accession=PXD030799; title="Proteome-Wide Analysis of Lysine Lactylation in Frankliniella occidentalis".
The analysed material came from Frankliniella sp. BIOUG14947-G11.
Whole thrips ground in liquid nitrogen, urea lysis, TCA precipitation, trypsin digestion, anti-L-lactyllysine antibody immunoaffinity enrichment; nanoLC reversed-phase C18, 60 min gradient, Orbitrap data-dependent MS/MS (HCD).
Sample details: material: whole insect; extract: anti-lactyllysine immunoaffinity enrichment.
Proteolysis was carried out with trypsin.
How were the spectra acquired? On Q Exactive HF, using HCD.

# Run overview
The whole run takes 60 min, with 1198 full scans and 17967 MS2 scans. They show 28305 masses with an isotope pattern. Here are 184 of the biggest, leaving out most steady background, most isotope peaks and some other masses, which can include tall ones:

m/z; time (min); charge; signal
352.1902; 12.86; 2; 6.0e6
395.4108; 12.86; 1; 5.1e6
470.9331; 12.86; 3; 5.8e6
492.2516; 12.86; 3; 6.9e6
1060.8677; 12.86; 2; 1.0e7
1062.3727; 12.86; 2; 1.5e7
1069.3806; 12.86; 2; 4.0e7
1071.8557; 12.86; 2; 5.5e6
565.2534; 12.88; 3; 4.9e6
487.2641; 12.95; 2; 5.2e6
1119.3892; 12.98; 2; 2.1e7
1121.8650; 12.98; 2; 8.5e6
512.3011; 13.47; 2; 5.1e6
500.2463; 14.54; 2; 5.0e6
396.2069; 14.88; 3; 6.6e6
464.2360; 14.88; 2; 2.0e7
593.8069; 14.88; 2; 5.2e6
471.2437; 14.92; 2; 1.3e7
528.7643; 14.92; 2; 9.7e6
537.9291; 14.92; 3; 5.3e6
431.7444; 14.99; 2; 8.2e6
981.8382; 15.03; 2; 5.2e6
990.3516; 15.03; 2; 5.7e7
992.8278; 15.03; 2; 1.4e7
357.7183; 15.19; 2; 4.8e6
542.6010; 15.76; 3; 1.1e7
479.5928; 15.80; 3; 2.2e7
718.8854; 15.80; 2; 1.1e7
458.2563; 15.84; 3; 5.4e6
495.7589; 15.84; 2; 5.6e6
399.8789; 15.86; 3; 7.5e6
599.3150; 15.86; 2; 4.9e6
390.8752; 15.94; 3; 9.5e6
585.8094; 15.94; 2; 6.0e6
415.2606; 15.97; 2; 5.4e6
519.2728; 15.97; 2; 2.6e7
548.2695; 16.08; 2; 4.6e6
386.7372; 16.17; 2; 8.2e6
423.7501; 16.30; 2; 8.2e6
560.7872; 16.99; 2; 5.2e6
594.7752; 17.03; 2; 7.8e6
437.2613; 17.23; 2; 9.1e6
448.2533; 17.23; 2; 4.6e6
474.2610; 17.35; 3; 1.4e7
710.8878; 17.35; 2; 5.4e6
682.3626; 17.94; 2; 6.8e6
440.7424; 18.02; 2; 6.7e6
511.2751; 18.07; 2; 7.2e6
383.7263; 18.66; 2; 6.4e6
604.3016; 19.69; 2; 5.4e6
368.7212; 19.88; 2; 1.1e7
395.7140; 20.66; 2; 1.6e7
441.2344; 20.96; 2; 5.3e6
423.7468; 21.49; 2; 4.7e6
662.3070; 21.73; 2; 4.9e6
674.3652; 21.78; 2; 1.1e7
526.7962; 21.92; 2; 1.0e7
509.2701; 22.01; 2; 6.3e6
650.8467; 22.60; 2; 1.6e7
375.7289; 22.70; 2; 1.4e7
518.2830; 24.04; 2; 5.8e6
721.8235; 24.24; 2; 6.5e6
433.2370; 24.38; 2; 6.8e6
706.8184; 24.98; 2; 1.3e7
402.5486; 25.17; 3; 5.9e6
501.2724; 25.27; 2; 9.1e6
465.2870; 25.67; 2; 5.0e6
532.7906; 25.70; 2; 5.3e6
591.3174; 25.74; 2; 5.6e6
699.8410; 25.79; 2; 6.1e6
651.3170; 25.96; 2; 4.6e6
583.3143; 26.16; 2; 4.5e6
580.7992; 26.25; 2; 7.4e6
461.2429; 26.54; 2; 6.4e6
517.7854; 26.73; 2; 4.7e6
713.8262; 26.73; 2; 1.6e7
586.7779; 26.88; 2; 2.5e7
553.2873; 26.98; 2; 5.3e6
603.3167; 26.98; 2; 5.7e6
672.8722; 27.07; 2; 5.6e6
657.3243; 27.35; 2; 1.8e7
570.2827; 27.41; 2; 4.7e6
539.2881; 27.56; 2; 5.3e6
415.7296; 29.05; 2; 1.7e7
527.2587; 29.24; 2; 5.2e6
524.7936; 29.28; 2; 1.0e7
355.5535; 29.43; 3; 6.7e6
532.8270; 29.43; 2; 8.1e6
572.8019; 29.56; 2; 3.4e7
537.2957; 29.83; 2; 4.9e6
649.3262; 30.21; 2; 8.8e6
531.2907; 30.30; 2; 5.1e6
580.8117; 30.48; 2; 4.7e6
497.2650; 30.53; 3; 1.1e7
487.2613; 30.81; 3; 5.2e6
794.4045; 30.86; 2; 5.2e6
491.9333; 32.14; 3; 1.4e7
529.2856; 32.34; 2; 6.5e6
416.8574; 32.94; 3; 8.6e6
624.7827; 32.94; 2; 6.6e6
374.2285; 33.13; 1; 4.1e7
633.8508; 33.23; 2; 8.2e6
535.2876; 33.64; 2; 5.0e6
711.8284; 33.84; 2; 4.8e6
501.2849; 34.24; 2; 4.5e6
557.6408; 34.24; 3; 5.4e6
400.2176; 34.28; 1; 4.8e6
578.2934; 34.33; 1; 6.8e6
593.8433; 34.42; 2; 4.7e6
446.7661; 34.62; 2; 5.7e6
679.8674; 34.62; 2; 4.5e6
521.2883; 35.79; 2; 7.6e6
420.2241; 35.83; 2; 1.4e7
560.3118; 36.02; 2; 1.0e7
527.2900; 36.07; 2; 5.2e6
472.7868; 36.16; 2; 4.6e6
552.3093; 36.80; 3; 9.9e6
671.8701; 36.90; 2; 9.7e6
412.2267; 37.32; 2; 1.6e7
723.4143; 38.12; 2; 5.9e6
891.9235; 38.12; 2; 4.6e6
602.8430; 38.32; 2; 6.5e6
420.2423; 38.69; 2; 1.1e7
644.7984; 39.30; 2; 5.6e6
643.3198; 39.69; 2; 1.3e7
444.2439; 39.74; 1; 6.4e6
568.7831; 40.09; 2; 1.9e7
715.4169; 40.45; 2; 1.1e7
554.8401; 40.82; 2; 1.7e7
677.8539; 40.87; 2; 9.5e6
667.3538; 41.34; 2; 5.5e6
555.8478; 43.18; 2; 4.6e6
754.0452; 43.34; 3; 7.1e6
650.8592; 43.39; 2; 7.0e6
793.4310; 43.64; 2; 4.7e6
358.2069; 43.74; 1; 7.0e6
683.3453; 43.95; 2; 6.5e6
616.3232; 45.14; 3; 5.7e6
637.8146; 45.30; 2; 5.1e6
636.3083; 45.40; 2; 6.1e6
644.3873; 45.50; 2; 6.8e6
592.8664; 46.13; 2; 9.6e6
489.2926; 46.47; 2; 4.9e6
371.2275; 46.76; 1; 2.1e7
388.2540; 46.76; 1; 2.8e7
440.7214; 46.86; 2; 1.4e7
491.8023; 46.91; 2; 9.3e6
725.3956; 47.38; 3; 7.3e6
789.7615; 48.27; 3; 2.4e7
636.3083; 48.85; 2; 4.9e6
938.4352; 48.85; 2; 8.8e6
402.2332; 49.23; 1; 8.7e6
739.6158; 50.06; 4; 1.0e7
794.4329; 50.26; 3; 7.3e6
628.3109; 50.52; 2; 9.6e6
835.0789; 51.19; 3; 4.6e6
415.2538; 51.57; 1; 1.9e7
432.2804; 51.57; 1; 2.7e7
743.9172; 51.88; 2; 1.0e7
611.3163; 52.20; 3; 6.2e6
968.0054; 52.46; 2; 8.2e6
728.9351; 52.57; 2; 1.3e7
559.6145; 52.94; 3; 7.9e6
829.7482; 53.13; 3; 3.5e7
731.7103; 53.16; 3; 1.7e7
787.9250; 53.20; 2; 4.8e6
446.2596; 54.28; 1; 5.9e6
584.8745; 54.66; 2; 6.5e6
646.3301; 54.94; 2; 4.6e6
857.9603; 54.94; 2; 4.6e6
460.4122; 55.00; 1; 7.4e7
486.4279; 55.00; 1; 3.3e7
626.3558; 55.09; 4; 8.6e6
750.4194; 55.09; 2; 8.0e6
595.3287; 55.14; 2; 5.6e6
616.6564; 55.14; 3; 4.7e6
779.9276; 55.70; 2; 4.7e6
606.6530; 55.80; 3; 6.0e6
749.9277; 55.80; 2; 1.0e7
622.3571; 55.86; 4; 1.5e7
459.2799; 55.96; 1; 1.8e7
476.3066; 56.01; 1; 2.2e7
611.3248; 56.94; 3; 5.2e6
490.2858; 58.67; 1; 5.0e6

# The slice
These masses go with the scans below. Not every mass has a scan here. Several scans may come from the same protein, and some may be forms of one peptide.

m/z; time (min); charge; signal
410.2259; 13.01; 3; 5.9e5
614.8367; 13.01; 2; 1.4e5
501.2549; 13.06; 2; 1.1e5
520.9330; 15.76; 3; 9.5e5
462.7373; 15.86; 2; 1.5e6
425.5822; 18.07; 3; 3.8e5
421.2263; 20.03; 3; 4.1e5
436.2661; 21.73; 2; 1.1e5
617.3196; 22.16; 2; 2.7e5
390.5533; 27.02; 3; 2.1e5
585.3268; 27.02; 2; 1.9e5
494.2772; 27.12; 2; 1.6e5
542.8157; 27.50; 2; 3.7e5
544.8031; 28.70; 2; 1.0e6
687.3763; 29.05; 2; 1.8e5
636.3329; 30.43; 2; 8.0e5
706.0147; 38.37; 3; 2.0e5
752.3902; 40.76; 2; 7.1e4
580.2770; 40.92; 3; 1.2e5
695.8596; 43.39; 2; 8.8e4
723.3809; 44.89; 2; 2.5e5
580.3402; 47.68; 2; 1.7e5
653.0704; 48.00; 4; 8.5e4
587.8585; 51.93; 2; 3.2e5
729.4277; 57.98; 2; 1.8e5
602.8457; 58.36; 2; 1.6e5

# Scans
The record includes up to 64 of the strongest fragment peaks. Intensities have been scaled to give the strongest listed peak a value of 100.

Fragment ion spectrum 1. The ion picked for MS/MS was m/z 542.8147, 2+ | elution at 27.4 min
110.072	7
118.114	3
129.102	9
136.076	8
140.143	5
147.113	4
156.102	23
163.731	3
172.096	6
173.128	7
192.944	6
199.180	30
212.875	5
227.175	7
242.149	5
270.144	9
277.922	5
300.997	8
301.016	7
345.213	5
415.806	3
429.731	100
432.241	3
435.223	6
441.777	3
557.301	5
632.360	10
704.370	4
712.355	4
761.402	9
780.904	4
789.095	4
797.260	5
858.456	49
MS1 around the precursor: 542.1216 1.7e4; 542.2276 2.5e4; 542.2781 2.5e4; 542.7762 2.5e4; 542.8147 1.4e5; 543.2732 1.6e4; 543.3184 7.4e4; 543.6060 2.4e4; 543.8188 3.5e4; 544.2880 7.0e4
Match: LIPEK(+72.02)SPTK 90%
Protein: 60S ribosomal protein L18a (LOC113218254, A0A6J1TS31, Frankliniella occidentalis)
Fragment ions:
* 429.731 = y7²⁺
* 858.456 = y7
* 199.180 = a2
* 632.360 = y5
* 129.102 = y1-H2O
* 761.402 = y6
* 227.175 = b2
* 345.213 = y3
* 147.113 = y1
* 712.355 = internal PEK(+72.02)SPT
* 432.241 = y4

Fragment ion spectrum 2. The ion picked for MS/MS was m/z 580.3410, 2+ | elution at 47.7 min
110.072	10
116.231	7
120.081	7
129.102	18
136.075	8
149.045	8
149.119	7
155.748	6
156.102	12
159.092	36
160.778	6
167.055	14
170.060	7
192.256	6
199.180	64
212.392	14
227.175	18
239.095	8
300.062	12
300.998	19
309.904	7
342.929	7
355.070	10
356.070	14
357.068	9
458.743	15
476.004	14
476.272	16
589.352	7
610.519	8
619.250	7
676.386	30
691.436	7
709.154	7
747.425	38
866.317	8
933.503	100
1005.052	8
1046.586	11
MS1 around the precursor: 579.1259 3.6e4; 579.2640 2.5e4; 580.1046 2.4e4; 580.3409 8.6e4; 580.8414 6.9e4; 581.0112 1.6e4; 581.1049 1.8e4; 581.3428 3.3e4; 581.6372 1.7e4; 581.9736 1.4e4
Match: IIWASIK(+72.02)EK 85%
Protein: Isocitrate dehydrogenase [NADP] (LOC113207798, A0A6J1SLU7, Frankliniella occidentalis)
Fragment ions:
* 933.503 = y7
* 199.180 = a2
* 747.425 = y6
* 159.092 = Imm-W
* 676.386 = y5
* 129.102 = y1-H2O
* 227.175 = b2
* 476.272 = y3
* 458.743 = y7-NH3²⁺
* 1046.586 = y8
* 589.352 = y4

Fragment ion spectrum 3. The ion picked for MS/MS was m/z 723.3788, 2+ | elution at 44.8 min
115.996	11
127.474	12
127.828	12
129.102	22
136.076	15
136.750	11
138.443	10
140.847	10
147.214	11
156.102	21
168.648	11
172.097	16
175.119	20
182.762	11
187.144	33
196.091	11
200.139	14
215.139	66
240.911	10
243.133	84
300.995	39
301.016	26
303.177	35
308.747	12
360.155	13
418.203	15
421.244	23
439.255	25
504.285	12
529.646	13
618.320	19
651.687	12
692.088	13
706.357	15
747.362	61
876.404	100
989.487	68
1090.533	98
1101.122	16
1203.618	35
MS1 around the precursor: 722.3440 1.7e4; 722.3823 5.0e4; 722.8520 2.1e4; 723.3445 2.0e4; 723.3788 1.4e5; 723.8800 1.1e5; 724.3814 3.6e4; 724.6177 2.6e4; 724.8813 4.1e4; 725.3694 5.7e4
Match: ELLTLEEK(+72.02)DQR 90%
Protein: Small ribosomal subunit protein uS4 (LOC113209073, A0A6J1SLM3, Frankliniella occidentalis)
Fragment ions:
* 876.404 = y6
* 1090.533 = y8
* 243.133 = b2
* 989.487 = y7
* 215.139 = a2
* 747.362 = y5
* 303.177 = y2
* 1203.618 = y9
* 439.255 = b4-H2O
* 175.119 = y1
* 618.320 = y4
* 418.203 = y3

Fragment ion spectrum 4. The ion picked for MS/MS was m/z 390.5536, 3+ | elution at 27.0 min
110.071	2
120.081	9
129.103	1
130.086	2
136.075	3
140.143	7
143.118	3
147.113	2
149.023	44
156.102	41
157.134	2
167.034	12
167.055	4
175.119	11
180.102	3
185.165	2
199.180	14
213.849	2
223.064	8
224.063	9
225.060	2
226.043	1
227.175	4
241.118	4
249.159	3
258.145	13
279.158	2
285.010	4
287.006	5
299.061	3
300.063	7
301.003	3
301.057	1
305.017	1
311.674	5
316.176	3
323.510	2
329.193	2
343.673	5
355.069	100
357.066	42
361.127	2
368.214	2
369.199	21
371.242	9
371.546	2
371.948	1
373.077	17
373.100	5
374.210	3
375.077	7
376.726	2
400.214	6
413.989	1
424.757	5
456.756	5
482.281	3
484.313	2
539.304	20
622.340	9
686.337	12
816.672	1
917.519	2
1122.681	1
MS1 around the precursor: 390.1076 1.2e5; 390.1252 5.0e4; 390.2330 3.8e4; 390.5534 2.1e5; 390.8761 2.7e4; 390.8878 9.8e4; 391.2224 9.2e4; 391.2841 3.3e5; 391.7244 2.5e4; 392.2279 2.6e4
Match: GK(+72.02)LIM(+15.99)GIGHR 90%
Protein: ATP-citrate synthase (LOC113209811, A0A6J1SR61, Frankliniella occidentalis)
Fragment ions:
* 369.199 = y3
* 539.304 = y5
* 258.145 = b2
* 686.337 = y6
* 175.119 = y1
* 622.340 = y6-CH4SO
* 400.214 = y7²⁺
* 311.674 = y6-CH4SO²⁺
* 343.673 = y6²⁺
* 456.756 = y8²⁺
* 424.757 = y8-CH4SO²⁺
* 241.118 = b2-NH3
* 482.281 = y4
* 374.210 = internal LIM(+15.99)
* 316.176 = b5²⁺
* 484.313 = b4
* 368.214 = y7-CH4SO²⁺
* 110.071 = Imm-H
* 371.546 = y9³⁺

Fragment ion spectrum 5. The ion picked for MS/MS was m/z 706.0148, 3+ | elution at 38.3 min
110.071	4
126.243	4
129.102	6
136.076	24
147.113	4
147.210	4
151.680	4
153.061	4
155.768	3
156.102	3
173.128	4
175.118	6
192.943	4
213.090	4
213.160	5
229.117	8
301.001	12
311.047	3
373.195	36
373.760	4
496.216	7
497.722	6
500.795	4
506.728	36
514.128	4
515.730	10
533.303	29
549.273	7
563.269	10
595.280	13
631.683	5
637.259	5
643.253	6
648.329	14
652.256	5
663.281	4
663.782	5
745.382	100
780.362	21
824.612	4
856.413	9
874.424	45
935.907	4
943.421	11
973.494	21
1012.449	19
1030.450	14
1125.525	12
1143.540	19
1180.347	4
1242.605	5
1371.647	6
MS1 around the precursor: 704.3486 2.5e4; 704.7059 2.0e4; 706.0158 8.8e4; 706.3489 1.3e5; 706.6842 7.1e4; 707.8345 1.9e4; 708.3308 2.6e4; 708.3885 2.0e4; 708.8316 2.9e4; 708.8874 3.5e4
Match: SGDHVVGQYSLVEPDGTK(+72.02)R 90%
Protein: Cuticle protein-like (LOC113202381, A0A9C6U241, Frankliniella occidentalis)
Fragment ions:
* 745.382 = y6
* 874.424 = y7
* 373.195 = y6²⁺
* 506.728 = b10-H2O²⁺
* 533.303 = y4
* 136.076 = Imm-Y
* 780.362 = b8
* 973.494 = y8
* 1012.449 = b10-H2O
* 1143.540 = b11
* 1030.450 = b10
* 648.329 = y5
* 595.280 = b6
* 1125.525 = b11-H2O
* 943.421 = b9
* 563.269 = b11-H2O²⁺
* 515.730 = b10²⁺
* 856.413 = y7-H2O
* 229.117 = internal VE
* 496.216 = b5
* 1371.647 = b13
* 175.118 = y1
* 1242.605 = b12
* 213.160 = internal LV
* 110.071 = Imm-H

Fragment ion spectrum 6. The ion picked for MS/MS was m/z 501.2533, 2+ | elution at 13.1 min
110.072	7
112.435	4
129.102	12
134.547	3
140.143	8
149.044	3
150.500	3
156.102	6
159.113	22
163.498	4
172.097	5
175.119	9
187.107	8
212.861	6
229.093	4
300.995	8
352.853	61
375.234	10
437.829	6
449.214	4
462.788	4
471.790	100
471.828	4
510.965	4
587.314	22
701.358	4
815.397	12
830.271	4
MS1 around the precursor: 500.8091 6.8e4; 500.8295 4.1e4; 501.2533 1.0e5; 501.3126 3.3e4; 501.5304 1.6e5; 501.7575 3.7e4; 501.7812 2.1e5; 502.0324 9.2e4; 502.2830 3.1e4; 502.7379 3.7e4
Match: SVNNPDK(+72.02)R 90%
Protein: ATP-citrate synthase (LOC113209811, A0A6J1SR61, Frankliniella occidentalis)
Fragment ions:
* 159.113 = a2
* 587.314 = y4
* 815.397 = y6
* 375.234 = y2
* 175.119 = y1
* 187.107 = b2
* 701.358 = y5

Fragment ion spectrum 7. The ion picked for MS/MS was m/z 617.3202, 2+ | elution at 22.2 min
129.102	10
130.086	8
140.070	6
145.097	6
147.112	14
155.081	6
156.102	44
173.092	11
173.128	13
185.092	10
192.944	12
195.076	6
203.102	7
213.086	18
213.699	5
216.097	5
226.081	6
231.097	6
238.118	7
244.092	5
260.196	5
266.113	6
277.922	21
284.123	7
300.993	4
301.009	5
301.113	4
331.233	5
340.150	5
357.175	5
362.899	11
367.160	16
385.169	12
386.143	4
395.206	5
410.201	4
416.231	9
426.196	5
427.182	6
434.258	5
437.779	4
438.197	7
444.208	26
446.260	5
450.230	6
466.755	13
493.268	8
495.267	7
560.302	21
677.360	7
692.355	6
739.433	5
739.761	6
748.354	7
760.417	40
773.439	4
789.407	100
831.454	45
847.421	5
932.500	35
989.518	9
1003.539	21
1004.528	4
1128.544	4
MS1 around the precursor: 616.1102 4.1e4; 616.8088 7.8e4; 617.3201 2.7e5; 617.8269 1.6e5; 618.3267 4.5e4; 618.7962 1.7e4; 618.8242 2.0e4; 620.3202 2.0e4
Match: ETATAK(+72.02)NDALK 90%
Protein: ATP-citrate synthase (LOC113209811, A0A6J1SR61, Frankliniella occidentalis)
Fragment ions:
* 831.454 = y7
* 760.417 = y6
* 932.500 = y8
* 1003.539 = y9
* 560.302 = y5
* 213.086 = b2-H2O
* 147.112 = y1
* 466.755 = y8²⁺
* 385.169 = b4-H2O
* 129.102 = y1-H2O
* 416.231 = y7²⁺
* 130.086 = y1-NH3
* 493.268 = y9-H2O²⁺
* 284.123 = b3-H2O
* 203.102 = a2
* 231.097 = b2
* 446.260 = y4
* 331.233 = y3
* 260.196 = y2
* 301.113 = internal NDA

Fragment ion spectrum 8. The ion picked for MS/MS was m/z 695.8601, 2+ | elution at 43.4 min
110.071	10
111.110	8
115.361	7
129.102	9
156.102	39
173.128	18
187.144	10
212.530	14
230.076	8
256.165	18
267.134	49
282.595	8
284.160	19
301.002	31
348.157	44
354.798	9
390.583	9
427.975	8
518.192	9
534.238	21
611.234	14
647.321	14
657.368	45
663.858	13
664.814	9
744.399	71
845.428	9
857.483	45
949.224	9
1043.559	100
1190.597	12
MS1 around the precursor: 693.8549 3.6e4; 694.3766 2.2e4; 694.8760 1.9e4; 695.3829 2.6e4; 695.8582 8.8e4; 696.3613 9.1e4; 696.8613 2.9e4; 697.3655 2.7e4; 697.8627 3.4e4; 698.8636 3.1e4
Match: K(+72.02)M(+15.99)WLSPNGTIR 90%
Protein: Isocitrate dehydrogenase [NADP] (LOC113207798, A0A6J1SLU7, Frankliniella occidentalis)
Fragment ions:
* 1043.559 = y9
* 744.399 = y7
* 657.368 = y6
* 857.483 = y8
* 348.157 = b2
* 534.238 = b3
* 284.160 = b2-CH4SO
* 173.128 = a1
* 647.321 = b4
* 663.858 = precursor-CH4SO²⁺
* 1190.597 = y10

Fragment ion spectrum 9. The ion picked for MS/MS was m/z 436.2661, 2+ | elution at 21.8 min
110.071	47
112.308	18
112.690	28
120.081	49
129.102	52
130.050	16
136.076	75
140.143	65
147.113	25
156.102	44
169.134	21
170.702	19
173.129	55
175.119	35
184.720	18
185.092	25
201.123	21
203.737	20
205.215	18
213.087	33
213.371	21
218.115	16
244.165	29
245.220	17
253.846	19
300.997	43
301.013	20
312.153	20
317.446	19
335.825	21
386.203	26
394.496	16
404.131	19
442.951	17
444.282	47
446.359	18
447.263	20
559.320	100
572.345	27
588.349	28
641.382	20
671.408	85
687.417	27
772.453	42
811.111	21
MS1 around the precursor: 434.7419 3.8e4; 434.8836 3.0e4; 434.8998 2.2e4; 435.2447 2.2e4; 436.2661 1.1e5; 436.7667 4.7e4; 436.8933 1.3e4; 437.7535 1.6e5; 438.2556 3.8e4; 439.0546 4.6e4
Match: VTVQK(+72.02)PK 90%
Protein: Succinyl-CoA:3-ketoacid-coenzyme A transferase (LOC113210102, A0A6J1SSA6, Frankliniella occidentalis)
Fragment ions:
* 671.408 = y5
* 173.129 = a2
* 129.102 = y1-H2O
* 444.282 = y3
* 772.453 = y6
* 244.165 = y2
* 572.345 = y4
* 147.113 = y1
* 201.123 = b2

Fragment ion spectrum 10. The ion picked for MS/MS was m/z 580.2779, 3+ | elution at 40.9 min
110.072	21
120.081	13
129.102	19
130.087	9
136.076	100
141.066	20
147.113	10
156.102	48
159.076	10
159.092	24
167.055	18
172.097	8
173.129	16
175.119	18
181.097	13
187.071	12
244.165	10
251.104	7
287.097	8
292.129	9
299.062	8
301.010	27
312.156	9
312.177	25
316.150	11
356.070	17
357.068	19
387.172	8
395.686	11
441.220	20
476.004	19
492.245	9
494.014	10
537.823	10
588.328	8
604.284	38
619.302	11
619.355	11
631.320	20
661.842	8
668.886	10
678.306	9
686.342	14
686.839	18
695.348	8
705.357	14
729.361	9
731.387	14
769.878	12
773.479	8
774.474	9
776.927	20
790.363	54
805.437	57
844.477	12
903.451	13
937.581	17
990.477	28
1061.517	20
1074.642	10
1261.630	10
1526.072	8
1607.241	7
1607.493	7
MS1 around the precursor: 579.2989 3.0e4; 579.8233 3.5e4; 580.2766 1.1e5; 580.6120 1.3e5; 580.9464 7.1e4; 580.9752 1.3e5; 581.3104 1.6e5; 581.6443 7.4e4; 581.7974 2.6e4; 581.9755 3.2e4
Match: ADYQK(+72.02)ASIWYEHR 90%
Protein: Isocitrate dehydrogenase [NADP] (LOC113207798, A0A6J1SLU7, Frankliniella occidentalis)
Fragment ions:
* 136.076 = Imm-Y
* 790.363 = y5
* 604.284 = y4
* 990.477 = y7
* 312.177 = y2
* 159.092 = Imm-W
* 110.072 = Imm-H
* 631.320 = y9²⁺
* 1061.517 = y8
* 441.220 = y3
* 175.119 = y1
* 686.839 = y10-NH3²⁺
* 686.342 = y10-H2O²⁺
* 903.451 = y6
* 187.071 = b2
* 395.686 = y5²⁺
* 1261.630 = y9
* 159.076 = a2
* 292.129 = internal YQ
* 678.306 = b5
* 492.245 = internal YQK(+72.02)
* 387.172 = y5-NH3²⁺
* 695.348 = y10²⁺

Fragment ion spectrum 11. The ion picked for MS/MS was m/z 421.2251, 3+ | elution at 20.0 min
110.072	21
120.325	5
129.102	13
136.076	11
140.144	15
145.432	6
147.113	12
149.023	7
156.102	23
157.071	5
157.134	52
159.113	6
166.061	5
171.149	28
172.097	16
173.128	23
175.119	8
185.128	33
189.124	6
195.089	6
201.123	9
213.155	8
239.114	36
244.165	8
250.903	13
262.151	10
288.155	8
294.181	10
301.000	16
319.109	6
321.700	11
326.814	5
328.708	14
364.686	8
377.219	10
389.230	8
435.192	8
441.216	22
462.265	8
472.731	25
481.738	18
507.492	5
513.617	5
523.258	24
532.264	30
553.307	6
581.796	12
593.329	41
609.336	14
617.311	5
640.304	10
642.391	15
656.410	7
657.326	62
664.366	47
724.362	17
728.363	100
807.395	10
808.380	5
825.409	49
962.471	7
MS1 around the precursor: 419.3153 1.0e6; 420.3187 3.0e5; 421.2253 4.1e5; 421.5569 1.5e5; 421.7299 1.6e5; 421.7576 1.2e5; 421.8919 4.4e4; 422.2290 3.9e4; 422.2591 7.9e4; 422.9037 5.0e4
Match: VVTHTDFK(+72.02)SR 90%
Protein: Trifunctional purine biosynthetic protein adenosine-3 (LOC113209951, A0A9C6U940, Frankliniella occidentalis)
Fragment ions:
* 825.409 = y6
* 532.264 = y8²⁺
* 171.149 = a2
* 472.731 = y7-H2O²⁺
* 523.258 = y8-H2O²⁺
* 110.072 = Imm-H
* 481.738 = y7²⁺
* 724.362 = y5
* 609.336 = y4
* 581.796 = y9²⁺
* 807.395 = y6-H2O
* 262.151 = y2
* 462.265 = y3
* 175.119 = y1
* 962.471 = y7
* 808.380 = y6-NH3

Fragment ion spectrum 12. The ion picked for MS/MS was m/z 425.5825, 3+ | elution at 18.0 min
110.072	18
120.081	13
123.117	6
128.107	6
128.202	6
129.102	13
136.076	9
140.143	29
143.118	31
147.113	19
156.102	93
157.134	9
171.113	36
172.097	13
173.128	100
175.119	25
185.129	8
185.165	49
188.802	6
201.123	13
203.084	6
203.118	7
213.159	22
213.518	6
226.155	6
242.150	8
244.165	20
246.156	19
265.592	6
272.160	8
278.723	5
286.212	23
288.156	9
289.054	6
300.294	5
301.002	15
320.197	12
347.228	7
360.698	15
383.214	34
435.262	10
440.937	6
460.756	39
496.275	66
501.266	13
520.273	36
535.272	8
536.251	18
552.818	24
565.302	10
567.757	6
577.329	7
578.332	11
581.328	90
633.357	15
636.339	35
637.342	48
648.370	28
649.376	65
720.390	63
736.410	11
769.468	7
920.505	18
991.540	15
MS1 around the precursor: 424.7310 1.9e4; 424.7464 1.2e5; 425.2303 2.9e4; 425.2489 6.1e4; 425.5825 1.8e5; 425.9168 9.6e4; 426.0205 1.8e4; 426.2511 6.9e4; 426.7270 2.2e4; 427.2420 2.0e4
Match: LGLAK(+72.02)SIHHAR 90%
Protein: Small ribosomal subunit protein uS4 (LOC113209073, A0A6J1SLM3, Frankliniella occidentalis)
Fragment ions:
* 581.328 = y10²⁺
* 496.275 = y8²⁺
* 720.390 = y6
* 460.756 = y7²⁺
* 520.273 = y4
* 171.113 = b2
* 383.214 = y3
* 143.118 = a2
* 175.119 = y1
* 552.818 = y9²⁺
* 246.156 = y2
* 920.505 = y7
* 110.072 = Imm-H
* 633.357 = y5
* 991.540 = y8
* 360.698 = y6²⁺
* 242.150 = internal GLA

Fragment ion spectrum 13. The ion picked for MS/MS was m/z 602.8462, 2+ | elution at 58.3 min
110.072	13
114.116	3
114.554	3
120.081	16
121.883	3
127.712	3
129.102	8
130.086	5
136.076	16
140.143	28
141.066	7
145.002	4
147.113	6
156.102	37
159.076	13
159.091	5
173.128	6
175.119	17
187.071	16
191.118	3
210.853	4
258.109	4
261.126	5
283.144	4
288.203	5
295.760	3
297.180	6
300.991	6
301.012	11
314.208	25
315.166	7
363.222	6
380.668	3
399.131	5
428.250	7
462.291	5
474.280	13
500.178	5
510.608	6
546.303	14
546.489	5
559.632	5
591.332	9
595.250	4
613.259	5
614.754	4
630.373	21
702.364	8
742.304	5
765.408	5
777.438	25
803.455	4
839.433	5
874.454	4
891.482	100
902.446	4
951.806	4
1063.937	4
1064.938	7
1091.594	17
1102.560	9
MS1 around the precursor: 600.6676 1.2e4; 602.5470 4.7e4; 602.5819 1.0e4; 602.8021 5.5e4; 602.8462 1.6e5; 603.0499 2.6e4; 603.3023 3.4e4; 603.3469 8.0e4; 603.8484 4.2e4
Match: IK(+72.02)NFGVWLR 90%
Protein: 60S ribosomal protein L18a (LOC113218254, A0A6J1TS31, Frankliniella occidentalis)
Fragment ions:
* 891.482 = y7
* 777.438 = y6
* 314.208 = b2
* 630.373 = y5
* 1091.594 = y8
* 175.119 = y1
* 120.081 = Imm-F
* 546.303 = y8²⁺
* 474.280 = y3
* 315.166 = internal K(+72.02)N
* 428.250 = b3
* 297.180 = b2-NH3
* 288.203 = y2
* 159.091 = Imm-W
* 874.454 = y7-NH3

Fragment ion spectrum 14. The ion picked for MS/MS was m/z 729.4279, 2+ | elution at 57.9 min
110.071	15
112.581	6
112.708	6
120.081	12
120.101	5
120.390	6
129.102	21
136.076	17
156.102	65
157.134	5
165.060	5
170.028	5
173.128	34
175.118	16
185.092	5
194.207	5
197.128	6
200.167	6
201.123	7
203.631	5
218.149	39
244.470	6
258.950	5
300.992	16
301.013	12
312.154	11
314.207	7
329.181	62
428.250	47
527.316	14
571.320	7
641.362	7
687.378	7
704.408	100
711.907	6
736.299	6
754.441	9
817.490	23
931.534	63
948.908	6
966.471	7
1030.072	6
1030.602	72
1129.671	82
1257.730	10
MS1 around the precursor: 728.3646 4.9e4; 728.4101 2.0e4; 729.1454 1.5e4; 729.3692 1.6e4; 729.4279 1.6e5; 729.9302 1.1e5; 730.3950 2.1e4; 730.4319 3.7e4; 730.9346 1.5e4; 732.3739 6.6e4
Match: K(+72.02)QVVNIPSFVVR 90%
Protein: Small ribosomal subunit protein uS4 (LOC113209073, A0A6J1SLM3, Frankliniella occidentalis)
Fragment ions:
* 704.408 = y6
* 1129.671 = y10
* 1030.602 = y9
* 931.534 = y8
* 329.181 = b2
* 428.250 = b3
* 173.128 = a1
* 817.490 = y7
* 175.118 = y1
* 527.316 = b4
* 120.081 = Imm-F
* 312.154 = b2-NH3
* 1257.730 = y11
* 754.441 = b6
* 641.362 = b5
* 687.378 = y6-NH3
* 185.092 = internal PS

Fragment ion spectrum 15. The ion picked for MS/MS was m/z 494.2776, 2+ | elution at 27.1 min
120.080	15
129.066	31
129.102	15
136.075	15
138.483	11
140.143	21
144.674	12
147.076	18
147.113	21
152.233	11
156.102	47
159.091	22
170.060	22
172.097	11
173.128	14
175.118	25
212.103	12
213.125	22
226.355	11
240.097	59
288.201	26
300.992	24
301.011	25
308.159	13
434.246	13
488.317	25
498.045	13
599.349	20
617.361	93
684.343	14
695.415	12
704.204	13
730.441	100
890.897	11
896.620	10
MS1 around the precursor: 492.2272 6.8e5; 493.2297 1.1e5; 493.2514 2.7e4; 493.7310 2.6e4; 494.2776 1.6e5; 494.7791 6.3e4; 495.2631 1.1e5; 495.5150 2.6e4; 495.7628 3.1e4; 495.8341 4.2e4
Match: QEIEK(+72.02)IR 20% or QEIEK(+72.02)LR 20% or QELEK(+72.02)IR 20% or QELEK(+72.02)LR 20%
I/L variants: identical fragment masses.
Protein: Uncharacterized protein LOC113205965 (LOC113205965, A0A9C6WU98, Frankliniella occidentalis)
Fragment ions (first sequence):
* 730.441 = y5
* 617.361 = y4
* 240.097 = b2-H2O
* 288.201 = y2
* 488.317 = y3
* 175.118 = y1
* 599.349 = y4-H2O

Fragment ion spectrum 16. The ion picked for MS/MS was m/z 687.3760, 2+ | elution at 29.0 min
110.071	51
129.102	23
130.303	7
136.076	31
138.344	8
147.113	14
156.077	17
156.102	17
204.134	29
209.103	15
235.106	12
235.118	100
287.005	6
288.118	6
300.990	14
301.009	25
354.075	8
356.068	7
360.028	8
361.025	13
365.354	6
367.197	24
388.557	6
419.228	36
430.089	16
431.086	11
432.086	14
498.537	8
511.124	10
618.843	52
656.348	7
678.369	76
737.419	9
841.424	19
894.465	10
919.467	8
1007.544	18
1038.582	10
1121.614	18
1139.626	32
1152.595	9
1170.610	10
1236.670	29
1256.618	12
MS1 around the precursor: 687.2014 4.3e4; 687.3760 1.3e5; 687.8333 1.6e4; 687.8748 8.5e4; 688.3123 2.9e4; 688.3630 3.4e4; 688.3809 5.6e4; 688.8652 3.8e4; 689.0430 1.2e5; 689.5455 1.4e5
Match: HPTK(+72.02)TLSGIYGK 80%
Protein: NADH dehydrogenase [ubiquinone] 1 alpha subcomplex subunit 5 (LOC113209525, A0A6J1SPZ0, Frankliniella occidentalis), if the peptide is right
Fragment ions:
* 235.118 = b2
* 678.369 = precursor-H2O²⁺
* 618.843 = y11²⁺
* 110.071 = Imm-H
* 419.228 = b7²⁺
* 1139.626 = y10
* 136.076 = Imm-Y
* 1236.670 = y11
* 204.134 = y2
* 367.197 = y3
* 129.102 = y1-H2O
* 1121.614 = y10-H2O
* 1007.544 = b9
* 147.113 = y1
* 894.465 = b8
* 1170.610 = b10
* 1038.582 = y9
* 1152.595 = b10-H2O
* 737.419 = y7

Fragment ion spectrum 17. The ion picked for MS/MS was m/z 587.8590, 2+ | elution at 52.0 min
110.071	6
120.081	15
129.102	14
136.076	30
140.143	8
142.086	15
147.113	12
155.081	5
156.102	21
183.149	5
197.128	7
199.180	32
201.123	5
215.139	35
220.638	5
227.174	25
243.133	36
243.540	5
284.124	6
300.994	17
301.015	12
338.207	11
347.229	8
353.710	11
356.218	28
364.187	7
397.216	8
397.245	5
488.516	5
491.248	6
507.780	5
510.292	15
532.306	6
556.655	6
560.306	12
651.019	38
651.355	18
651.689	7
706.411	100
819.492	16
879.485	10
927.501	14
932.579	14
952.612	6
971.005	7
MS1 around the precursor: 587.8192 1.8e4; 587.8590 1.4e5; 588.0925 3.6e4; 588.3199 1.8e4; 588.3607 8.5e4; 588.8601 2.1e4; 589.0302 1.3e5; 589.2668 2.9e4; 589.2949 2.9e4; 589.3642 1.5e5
Match: EILIPVYK(+72.02)K 90%
Protein: ATP-citrate synthase (LOC113209811, A0A6J1SR61, Frankliniella occidentalis)
Fragment ions:
* 706.411 = y5
* 243.133 = b2
* 215.139 = a2
* 199.180 = internal IL-CO
* 136.076 = Imm-Y
* 356.218 = b3
* 227.174 = internal IL
* 819.492 = y6
* 510.292 = y3
* 932.579 = y7
* 129.102 = y1-H2O
* 147.113 = y1
* 560.306 = internal PVYK(+72.02)
* 338.207 = b3-H2O
* 353.710 = y5²⁺
* 347.229 = y2
* 364.187 = internal YK(+72.02)
* 197.128 = internal PV

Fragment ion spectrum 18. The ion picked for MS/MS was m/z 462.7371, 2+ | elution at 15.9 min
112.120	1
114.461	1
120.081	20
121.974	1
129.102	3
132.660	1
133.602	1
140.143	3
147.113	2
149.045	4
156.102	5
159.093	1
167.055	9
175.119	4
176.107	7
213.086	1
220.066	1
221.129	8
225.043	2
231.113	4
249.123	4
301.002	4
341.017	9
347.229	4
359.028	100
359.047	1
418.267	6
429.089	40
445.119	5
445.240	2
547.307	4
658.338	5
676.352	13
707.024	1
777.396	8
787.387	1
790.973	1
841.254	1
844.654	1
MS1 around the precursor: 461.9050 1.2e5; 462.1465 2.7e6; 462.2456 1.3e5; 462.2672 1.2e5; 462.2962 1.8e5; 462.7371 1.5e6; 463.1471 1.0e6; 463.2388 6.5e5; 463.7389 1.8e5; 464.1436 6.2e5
Match: FTEEAK(+72.02)K 90%
Protein: Cytochrome P450 6k1-like (LOC113208089, A0A6J1SJ06, Frankliniella occidentalis)
Fragment ions:
* 120.081 = Imm-F
* 676.352 = y5
* 777.396 = y6
* 221.129 = a2
* 418.267 = y3
* 658.338 = y5-H2O
* 547.307 = y4
* 231.113 = b2-H2O
* 347.229 = y2
* 249.123 = b2
* 129.102 = y1-H2O
* 147.113 = y1

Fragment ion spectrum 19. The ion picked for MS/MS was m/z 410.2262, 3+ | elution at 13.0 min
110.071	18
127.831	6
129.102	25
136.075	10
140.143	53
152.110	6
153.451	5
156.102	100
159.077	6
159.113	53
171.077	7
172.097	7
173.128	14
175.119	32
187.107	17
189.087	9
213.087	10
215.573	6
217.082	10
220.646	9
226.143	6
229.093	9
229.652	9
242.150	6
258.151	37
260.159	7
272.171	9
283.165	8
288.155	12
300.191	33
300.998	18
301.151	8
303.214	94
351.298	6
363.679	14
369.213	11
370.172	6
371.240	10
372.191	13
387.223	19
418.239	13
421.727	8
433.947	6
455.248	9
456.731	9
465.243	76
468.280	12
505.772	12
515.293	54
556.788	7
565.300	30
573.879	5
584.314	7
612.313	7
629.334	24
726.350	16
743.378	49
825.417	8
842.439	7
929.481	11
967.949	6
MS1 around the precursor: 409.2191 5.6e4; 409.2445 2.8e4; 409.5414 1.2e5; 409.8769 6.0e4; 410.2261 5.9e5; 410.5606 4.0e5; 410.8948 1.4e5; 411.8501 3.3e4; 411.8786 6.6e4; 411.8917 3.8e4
Match: VK(+72.02)SVNNPDKR 90%
Protein: ATP-citrate synthase (LOC113209811, A0A6J1SR61, Frankliniella occidentalis)
Fragment ions:
* 303.214 = y2
* 465.243 = y8²⁺
* 515.293 = y4
* 159.113 = internal SV-CO
* 743.378 = y6
* 258.151 = y4²⁺
* 300.191 = b2
* 175.119 = y1
* 565.300 = y9²⁺
* 629.334 = y5
* 387.223 = b3
* 187.107 = internal SV
* 726.350 = y6-NH3
* 363.679 = y6-NH3²⁺
* 418.239 = y3
* 372.191 = y6²⁺
* 468.280 = b4-H2O
* 288.155 = internal K(+72.02)S
* 369.213 = b3-H2O
* 929.481 = y8
* 213.087 = internal PD
* 456.731 = y8-NH3²⁺
* 229.093 = internal NN
* 421.727 = y7²⁺
* 301.151 = internal SVN
* 825.417 = y7-NH3
* 283.165 = b2-NH3
* 612.313 = y5-NH3
* 260.159 = internal K(+72.02)S-CO
* 842.439 = y7
* 556.788 = y9-NH3²⁺
* 152.110 = y2²⁺

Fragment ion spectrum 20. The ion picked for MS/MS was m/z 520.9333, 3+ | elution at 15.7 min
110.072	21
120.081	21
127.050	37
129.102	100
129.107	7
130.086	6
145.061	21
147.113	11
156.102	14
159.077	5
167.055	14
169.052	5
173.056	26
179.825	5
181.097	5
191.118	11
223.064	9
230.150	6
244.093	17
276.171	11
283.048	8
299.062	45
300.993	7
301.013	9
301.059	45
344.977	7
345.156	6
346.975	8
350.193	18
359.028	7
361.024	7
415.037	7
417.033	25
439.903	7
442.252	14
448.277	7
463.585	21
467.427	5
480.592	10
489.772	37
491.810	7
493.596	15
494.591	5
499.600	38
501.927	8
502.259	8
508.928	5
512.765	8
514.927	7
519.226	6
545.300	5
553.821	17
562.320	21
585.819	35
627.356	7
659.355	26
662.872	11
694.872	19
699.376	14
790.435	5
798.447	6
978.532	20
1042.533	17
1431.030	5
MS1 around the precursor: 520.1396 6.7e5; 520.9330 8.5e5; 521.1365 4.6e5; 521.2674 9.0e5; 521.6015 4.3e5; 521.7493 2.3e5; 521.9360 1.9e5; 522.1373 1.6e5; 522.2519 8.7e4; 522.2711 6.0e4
Match: GDAFKPM(+15.99)VHNK(+72.02)TK 90%
Protein: ATP-citrate synthase (LOC113209811, A0A6J1SR61, Frankliniella occidentalis)
Fragment ions:
* 129.102 = y1-H2O
* 499.600 = precursor-CH4SO³⁺
* 585.819 = y9²⁺
* 659.355 = y10²⁺
* 173.056 = b2
* 463.585 = y11³⁺
* 110.072 = Imm-H
* 120.081 = Imm-F
* 562.320 = y4
* 145.061 = a2
* 978.532 = y8-CH4SO
* 694.872 = y11²⁺
* 350.193 = y5²⁺
* 1042.533 = y8
* 553.821 = y9-CH4SO²⁺
* 244.093 = b3
* 699.376 = y5
* 662.872 = y11-CH4SO²⁺
* 147.113 = y1
* 502.259 = y12³⁺+i
* 512.765 = y8-H2O²⁺
* 501.927 = y12³⁺
* 514.927 = precursor-H2O³⁺
* 439.903 = y10³⁺
* 627.356 = y10-CH4SO²⁺
* 448.277 = y3
* 130.086 = y1-NH3
* 798.447 = y6
* 230.150 = y2-H2O

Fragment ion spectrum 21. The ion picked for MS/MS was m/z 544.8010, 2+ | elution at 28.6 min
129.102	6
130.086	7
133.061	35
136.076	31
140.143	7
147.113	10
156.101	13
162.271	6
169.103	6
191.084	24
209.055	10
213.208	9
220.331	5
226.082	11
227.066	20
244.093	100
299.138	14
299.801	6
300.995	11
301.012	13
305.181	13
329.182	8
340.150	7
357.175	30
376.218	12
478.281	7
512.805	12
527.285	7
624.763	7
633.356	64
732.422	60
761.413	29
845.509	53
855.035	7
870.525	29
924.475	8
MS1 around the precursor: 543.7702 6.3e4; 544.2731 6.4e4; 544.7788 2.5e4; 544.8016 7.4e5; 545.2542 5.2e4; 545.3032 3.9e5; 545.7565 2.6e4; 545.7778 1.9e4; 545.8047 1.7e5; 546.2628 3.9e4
Match: DQLVGK(+72.02)ATGK 90%
Protein: ATP-citrate synthase (LOC113209811, A0A6J1SR61, Frankliniella occidentalis)
Fragment ions:
* 244.093 = b2
* 633.356 = y6
* 732.422 = y7
* 845.509 = y8
* 357.175 = b3
* 227.066 = b2-NH3
* 305.181 = y3
* 376.218 = y4
* 226.082 = b2-H2O
* 147.113 = y1
* 924.475 = b9-H2O
* 329.182 = a3
* 478.281 = y9-H2O²⁺
* 340.150 = b3-NH3
* 130.086 = y1-NH3
* 129.102 = y1-H2O

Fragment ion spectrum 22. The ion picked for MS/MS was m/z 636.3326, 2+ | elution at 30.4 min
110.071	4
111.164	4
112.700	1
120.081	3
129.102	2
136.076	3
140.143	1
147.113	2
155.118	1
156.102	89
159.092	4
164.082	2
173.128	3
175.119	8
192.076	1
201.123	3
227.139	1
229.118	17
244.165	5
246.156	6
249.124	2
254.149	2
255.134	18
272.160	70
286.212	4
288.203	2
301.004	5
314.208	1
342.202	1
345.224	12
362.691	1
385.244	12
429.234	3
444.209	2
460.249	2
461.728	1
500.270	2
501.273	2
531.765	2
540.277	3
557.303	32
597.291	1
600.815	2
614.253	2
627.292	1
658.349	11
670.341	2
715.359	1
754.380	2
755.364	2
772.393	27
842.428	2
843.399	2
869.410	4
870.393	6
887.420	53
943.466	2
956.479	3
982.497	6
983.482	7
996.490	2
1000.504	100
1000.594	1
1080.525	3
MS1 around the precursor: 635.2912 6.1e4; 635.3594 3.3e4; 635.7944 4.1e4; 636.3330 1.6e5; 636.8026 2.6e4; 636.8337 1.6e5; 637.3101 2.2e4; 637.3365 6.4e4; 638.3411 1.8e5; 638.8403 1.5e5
Match: AK(+72.02)LDNTPDVAR 90%
Protein: Isocitrate dehydrogenase [NADP] (LOC113207798, A0A6J1SLU7, Frankliniella occidentalis)
Fragment ions:
* 1000.504 = y9
* 272.160 = b2
* 887.420 = y8
* 557.303 = y5
* 772.393 = y7
* 255.134 = b2-NH3
* 229.118 = internal LD
* 345.224 = y3
* 385.244 = b3
* 658.349 = y6
* 175.119 = y1
* 983.482 = y9-NH3
* 246.156 = y2
* 982.497 = y9-H2O
* 870.393 = y8-NH3
* 244.165 = a2
* 286.212 = internal K(+72.02)L-CO
* 869.410 = y8-H2O
* 201.123 = internal LD-CO
* 540.277 = y5-NH3
* 429.234 = internal K(+72.02)LD
* 1080.525 = b10-NH3
* 600.815 = y10²⁺
* 755.364 = y7-NH3
* 460.249 = y4
* 444.209 = y8²⁺
* 254.149 = b2-H2O
* 500.270 = b4
* 754.380 = y7-H2O
* 314.208 = internal K(+72.02)L
* 715.359 = b6
* 597.291 = b5-NH3

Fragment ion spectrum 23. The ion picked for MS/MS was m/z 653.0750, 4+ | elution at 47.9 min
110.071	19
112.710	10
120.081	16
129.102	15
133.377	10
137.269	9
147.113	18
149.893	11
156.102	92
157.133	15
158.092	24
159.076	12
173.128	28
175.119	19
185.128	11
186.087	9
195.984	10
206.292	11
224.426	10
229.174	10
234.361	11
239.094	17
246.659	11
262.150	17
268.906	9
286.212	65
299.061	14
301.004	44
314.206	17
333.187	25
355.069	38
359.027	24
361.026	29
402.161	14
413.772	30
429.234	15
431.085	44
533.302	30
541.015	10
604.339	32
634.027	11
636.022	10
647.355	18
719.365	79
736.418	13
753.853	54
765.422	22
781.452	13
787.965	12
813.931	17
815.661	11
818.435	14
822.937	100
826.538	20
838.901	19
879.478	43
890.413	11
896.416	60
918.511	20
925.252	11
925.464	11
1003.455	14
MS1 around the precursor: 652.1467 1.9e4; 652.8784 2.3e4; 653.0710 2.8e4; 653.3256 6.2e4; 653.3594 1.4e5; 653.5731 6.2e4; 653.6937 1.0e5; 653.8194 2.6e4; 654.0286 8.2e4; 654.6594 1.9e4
Match: NADTILFHHEGGVDIGDVDAK(+72.02)ASR 40%
Protein: ATP-citrate synthase (LOC113209811, A0A6J1SR61, Frankliniella occidentalis), if the peptide is right
Fragment ions:
* 719.365 = y6
* 896.416 = b17²⁺
* 753.853 = b14²⁺
* 604.339 = y5
* 533.302 = y4
* 333.187 = y3
* 158.092 = a2
* 110.071 = Imm-H
* 838.901 = b16²⁺
* 175.119 = y1
* 262.150 = y2
* 120.081 = Imm-F
* 1003.455 = b19²⁺
* 402.161 = b4
* 818.435 = y7
* 186.087 = b2

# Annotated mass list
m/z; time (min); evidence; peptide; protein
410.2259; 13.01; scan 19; VK(+72.02)SVNNPDKR; ATP-citrate synthase (A0A6J1SR61)
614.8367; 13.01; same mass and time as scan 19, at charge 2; VK(+72.02)SVNNPDKR; ATP-citrate synthase (A0A6J1SR61)
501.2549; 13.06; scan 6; SVNNPDK(+72.02)R; ATP-citrate synthase (A0A6J1SR61)
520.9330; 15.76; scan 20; GDAFKPM(+15.99)VHNK(+72.02)TK; ATP-citrate synthase (A0A6J1SR61)
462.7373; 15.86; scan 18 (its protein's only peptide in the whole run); FTEEAK(+72.02)K; Cytochrome P450 6k1-like (A0A6J1SJ06) (rests on one peptide)
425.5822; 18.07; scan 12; LGLAK(+72.02)SIHHAR; Small ribosomal subunit protein uS4 (A0A6J1SLM3)
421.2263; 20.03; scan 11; VVTHTDFK(+72.02)SR; Trifunctional purine biosynthetic protein adenosine-3 (A0A9C6U940)
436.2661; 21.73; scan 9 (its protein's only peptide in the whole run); VTVQK(+72.02)PK; Succinyl-CoA:3-ketoacid-coenzyme A transferase (A0A6J1SSA6) (rests on one peptide)
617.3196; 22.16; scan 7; ETATAK(+72.02)NDALK; ATP-citrate synthase (A0A6J1SR61)
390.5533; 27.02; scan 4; GK(+72.02)LIM(+15.99)GIGHR; ATP-citrate synthase (A0A6J1SR61)
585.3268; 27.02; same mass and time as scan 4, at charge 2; GK(+72.02)LIM(+15.99)GIGHR; ATP-citrate synthase (A0A6J1SR61)
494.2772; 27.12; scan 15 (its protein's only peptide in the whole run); QEIEK(+72.02)IR (I or L uncertain); Uncharacterized protein LOC113205965 (A0A9C6WU98) (rests on one peptide)
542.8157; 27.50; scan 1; LIPEK(+72.02)SPTK; 60S ribosomal protein L18a (A0A6J1TS31)
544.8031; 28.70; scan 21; DQLVGK(+72.02)ATGK; ATP-citrate synthase (A0A6J1SR61)
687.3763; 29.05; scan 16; HPTK(+72.02)TLSGIYGK (uncertain); NADH dehydrogenase [ubiquinone] 1 alpha subcomplex subunit 5 (A0A6J1SPZ0), if the peptide is right
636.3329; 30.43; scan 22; AK(+72.02)LDNTPDVAR; Isocitrate dehydrogenase [NADP] (A0A6J1SLU7)
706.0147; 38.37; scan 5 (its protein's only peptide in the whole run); SGDHVVGQYSLVEPDGTK(+72.02)R; Cuticle protein-like (A0A9C6U241) (rests on one peptide)
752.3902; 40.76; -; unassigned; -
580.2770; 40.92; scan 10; ADYQK(+72.02)ASIWYEHR; Isocitrate dehydrogenase [NADP] (A0A6J1SLU7)
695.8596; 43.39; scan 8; K(+72.02)M(+15.99)WLSPNGTIR; Isocitrate dehydrogenase [NADP] (A0A6J1SLU7)
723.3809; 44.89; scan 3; ELLTLEEK(+72.02)DQR; Small ribosomal subunit protein uS4 (A0A6J1SLM3)
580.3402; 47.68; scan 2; IIWASIK(+72.02)EK; Isocitrate dehydrogenase [NADP] (A0A6J1SLU7)
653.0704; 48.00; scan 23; NADTILFHHEGGVDIGDVDAK(+72.02)ASR (only a guess); ATP-citrate synthase (A0A6J1SR61), if the peptide is right
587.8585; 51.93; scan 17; EILIPVYK(+72.02)K; ATP-citrate synthase (A0A6J1SR61)
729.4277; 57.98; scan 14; K(+72.02)QVVNIPSFVVR; Small ribosomal subunit protein uS4 (A0A6J1SLM3)
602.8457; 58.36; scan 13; IK(+72.02)NFGVWLR; 60S ribosomal protein L18a (A0A6J1TS31)

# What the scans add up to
- Scans 1 and 13: 2 peptides of 60S ribosomal protein L18a (LOC113218254, A0A6J1TS31, Frankliniella occidentalis). These scans cover residues 65-82 of its 176 residues.
- Scans 2, 8, 10 and 22: 4 peptides of Isocitrate dehydrogenase [NADP] (LOC113207798, A0A6J1SLU7, Frankliniella occidentalis). These scans cover residues 58-66, 127-137, 272-284 and 379-389 of its 446 residues.
- Scans 3, 12 and 14: 3 peptides of Small ribosomal subunit protein uS4 (LOC113209073, A0A6J1SLM3, Frankliniella occidentalis). These scans cover residues 60-70, 118-128 and 140-151 of its 195 residues.
- Scans 4, 6, 7, 17, 19, 20 and 21: 7 peptides of ATP-citrate synthase (LOC113209811, A0A6J1SR61, Frankliniella occidentalis). These scans cover residues 91-100, 481-493, 542-550, 765-775 and 962-981 of its 1095 residues. Scan 23 may belong here too.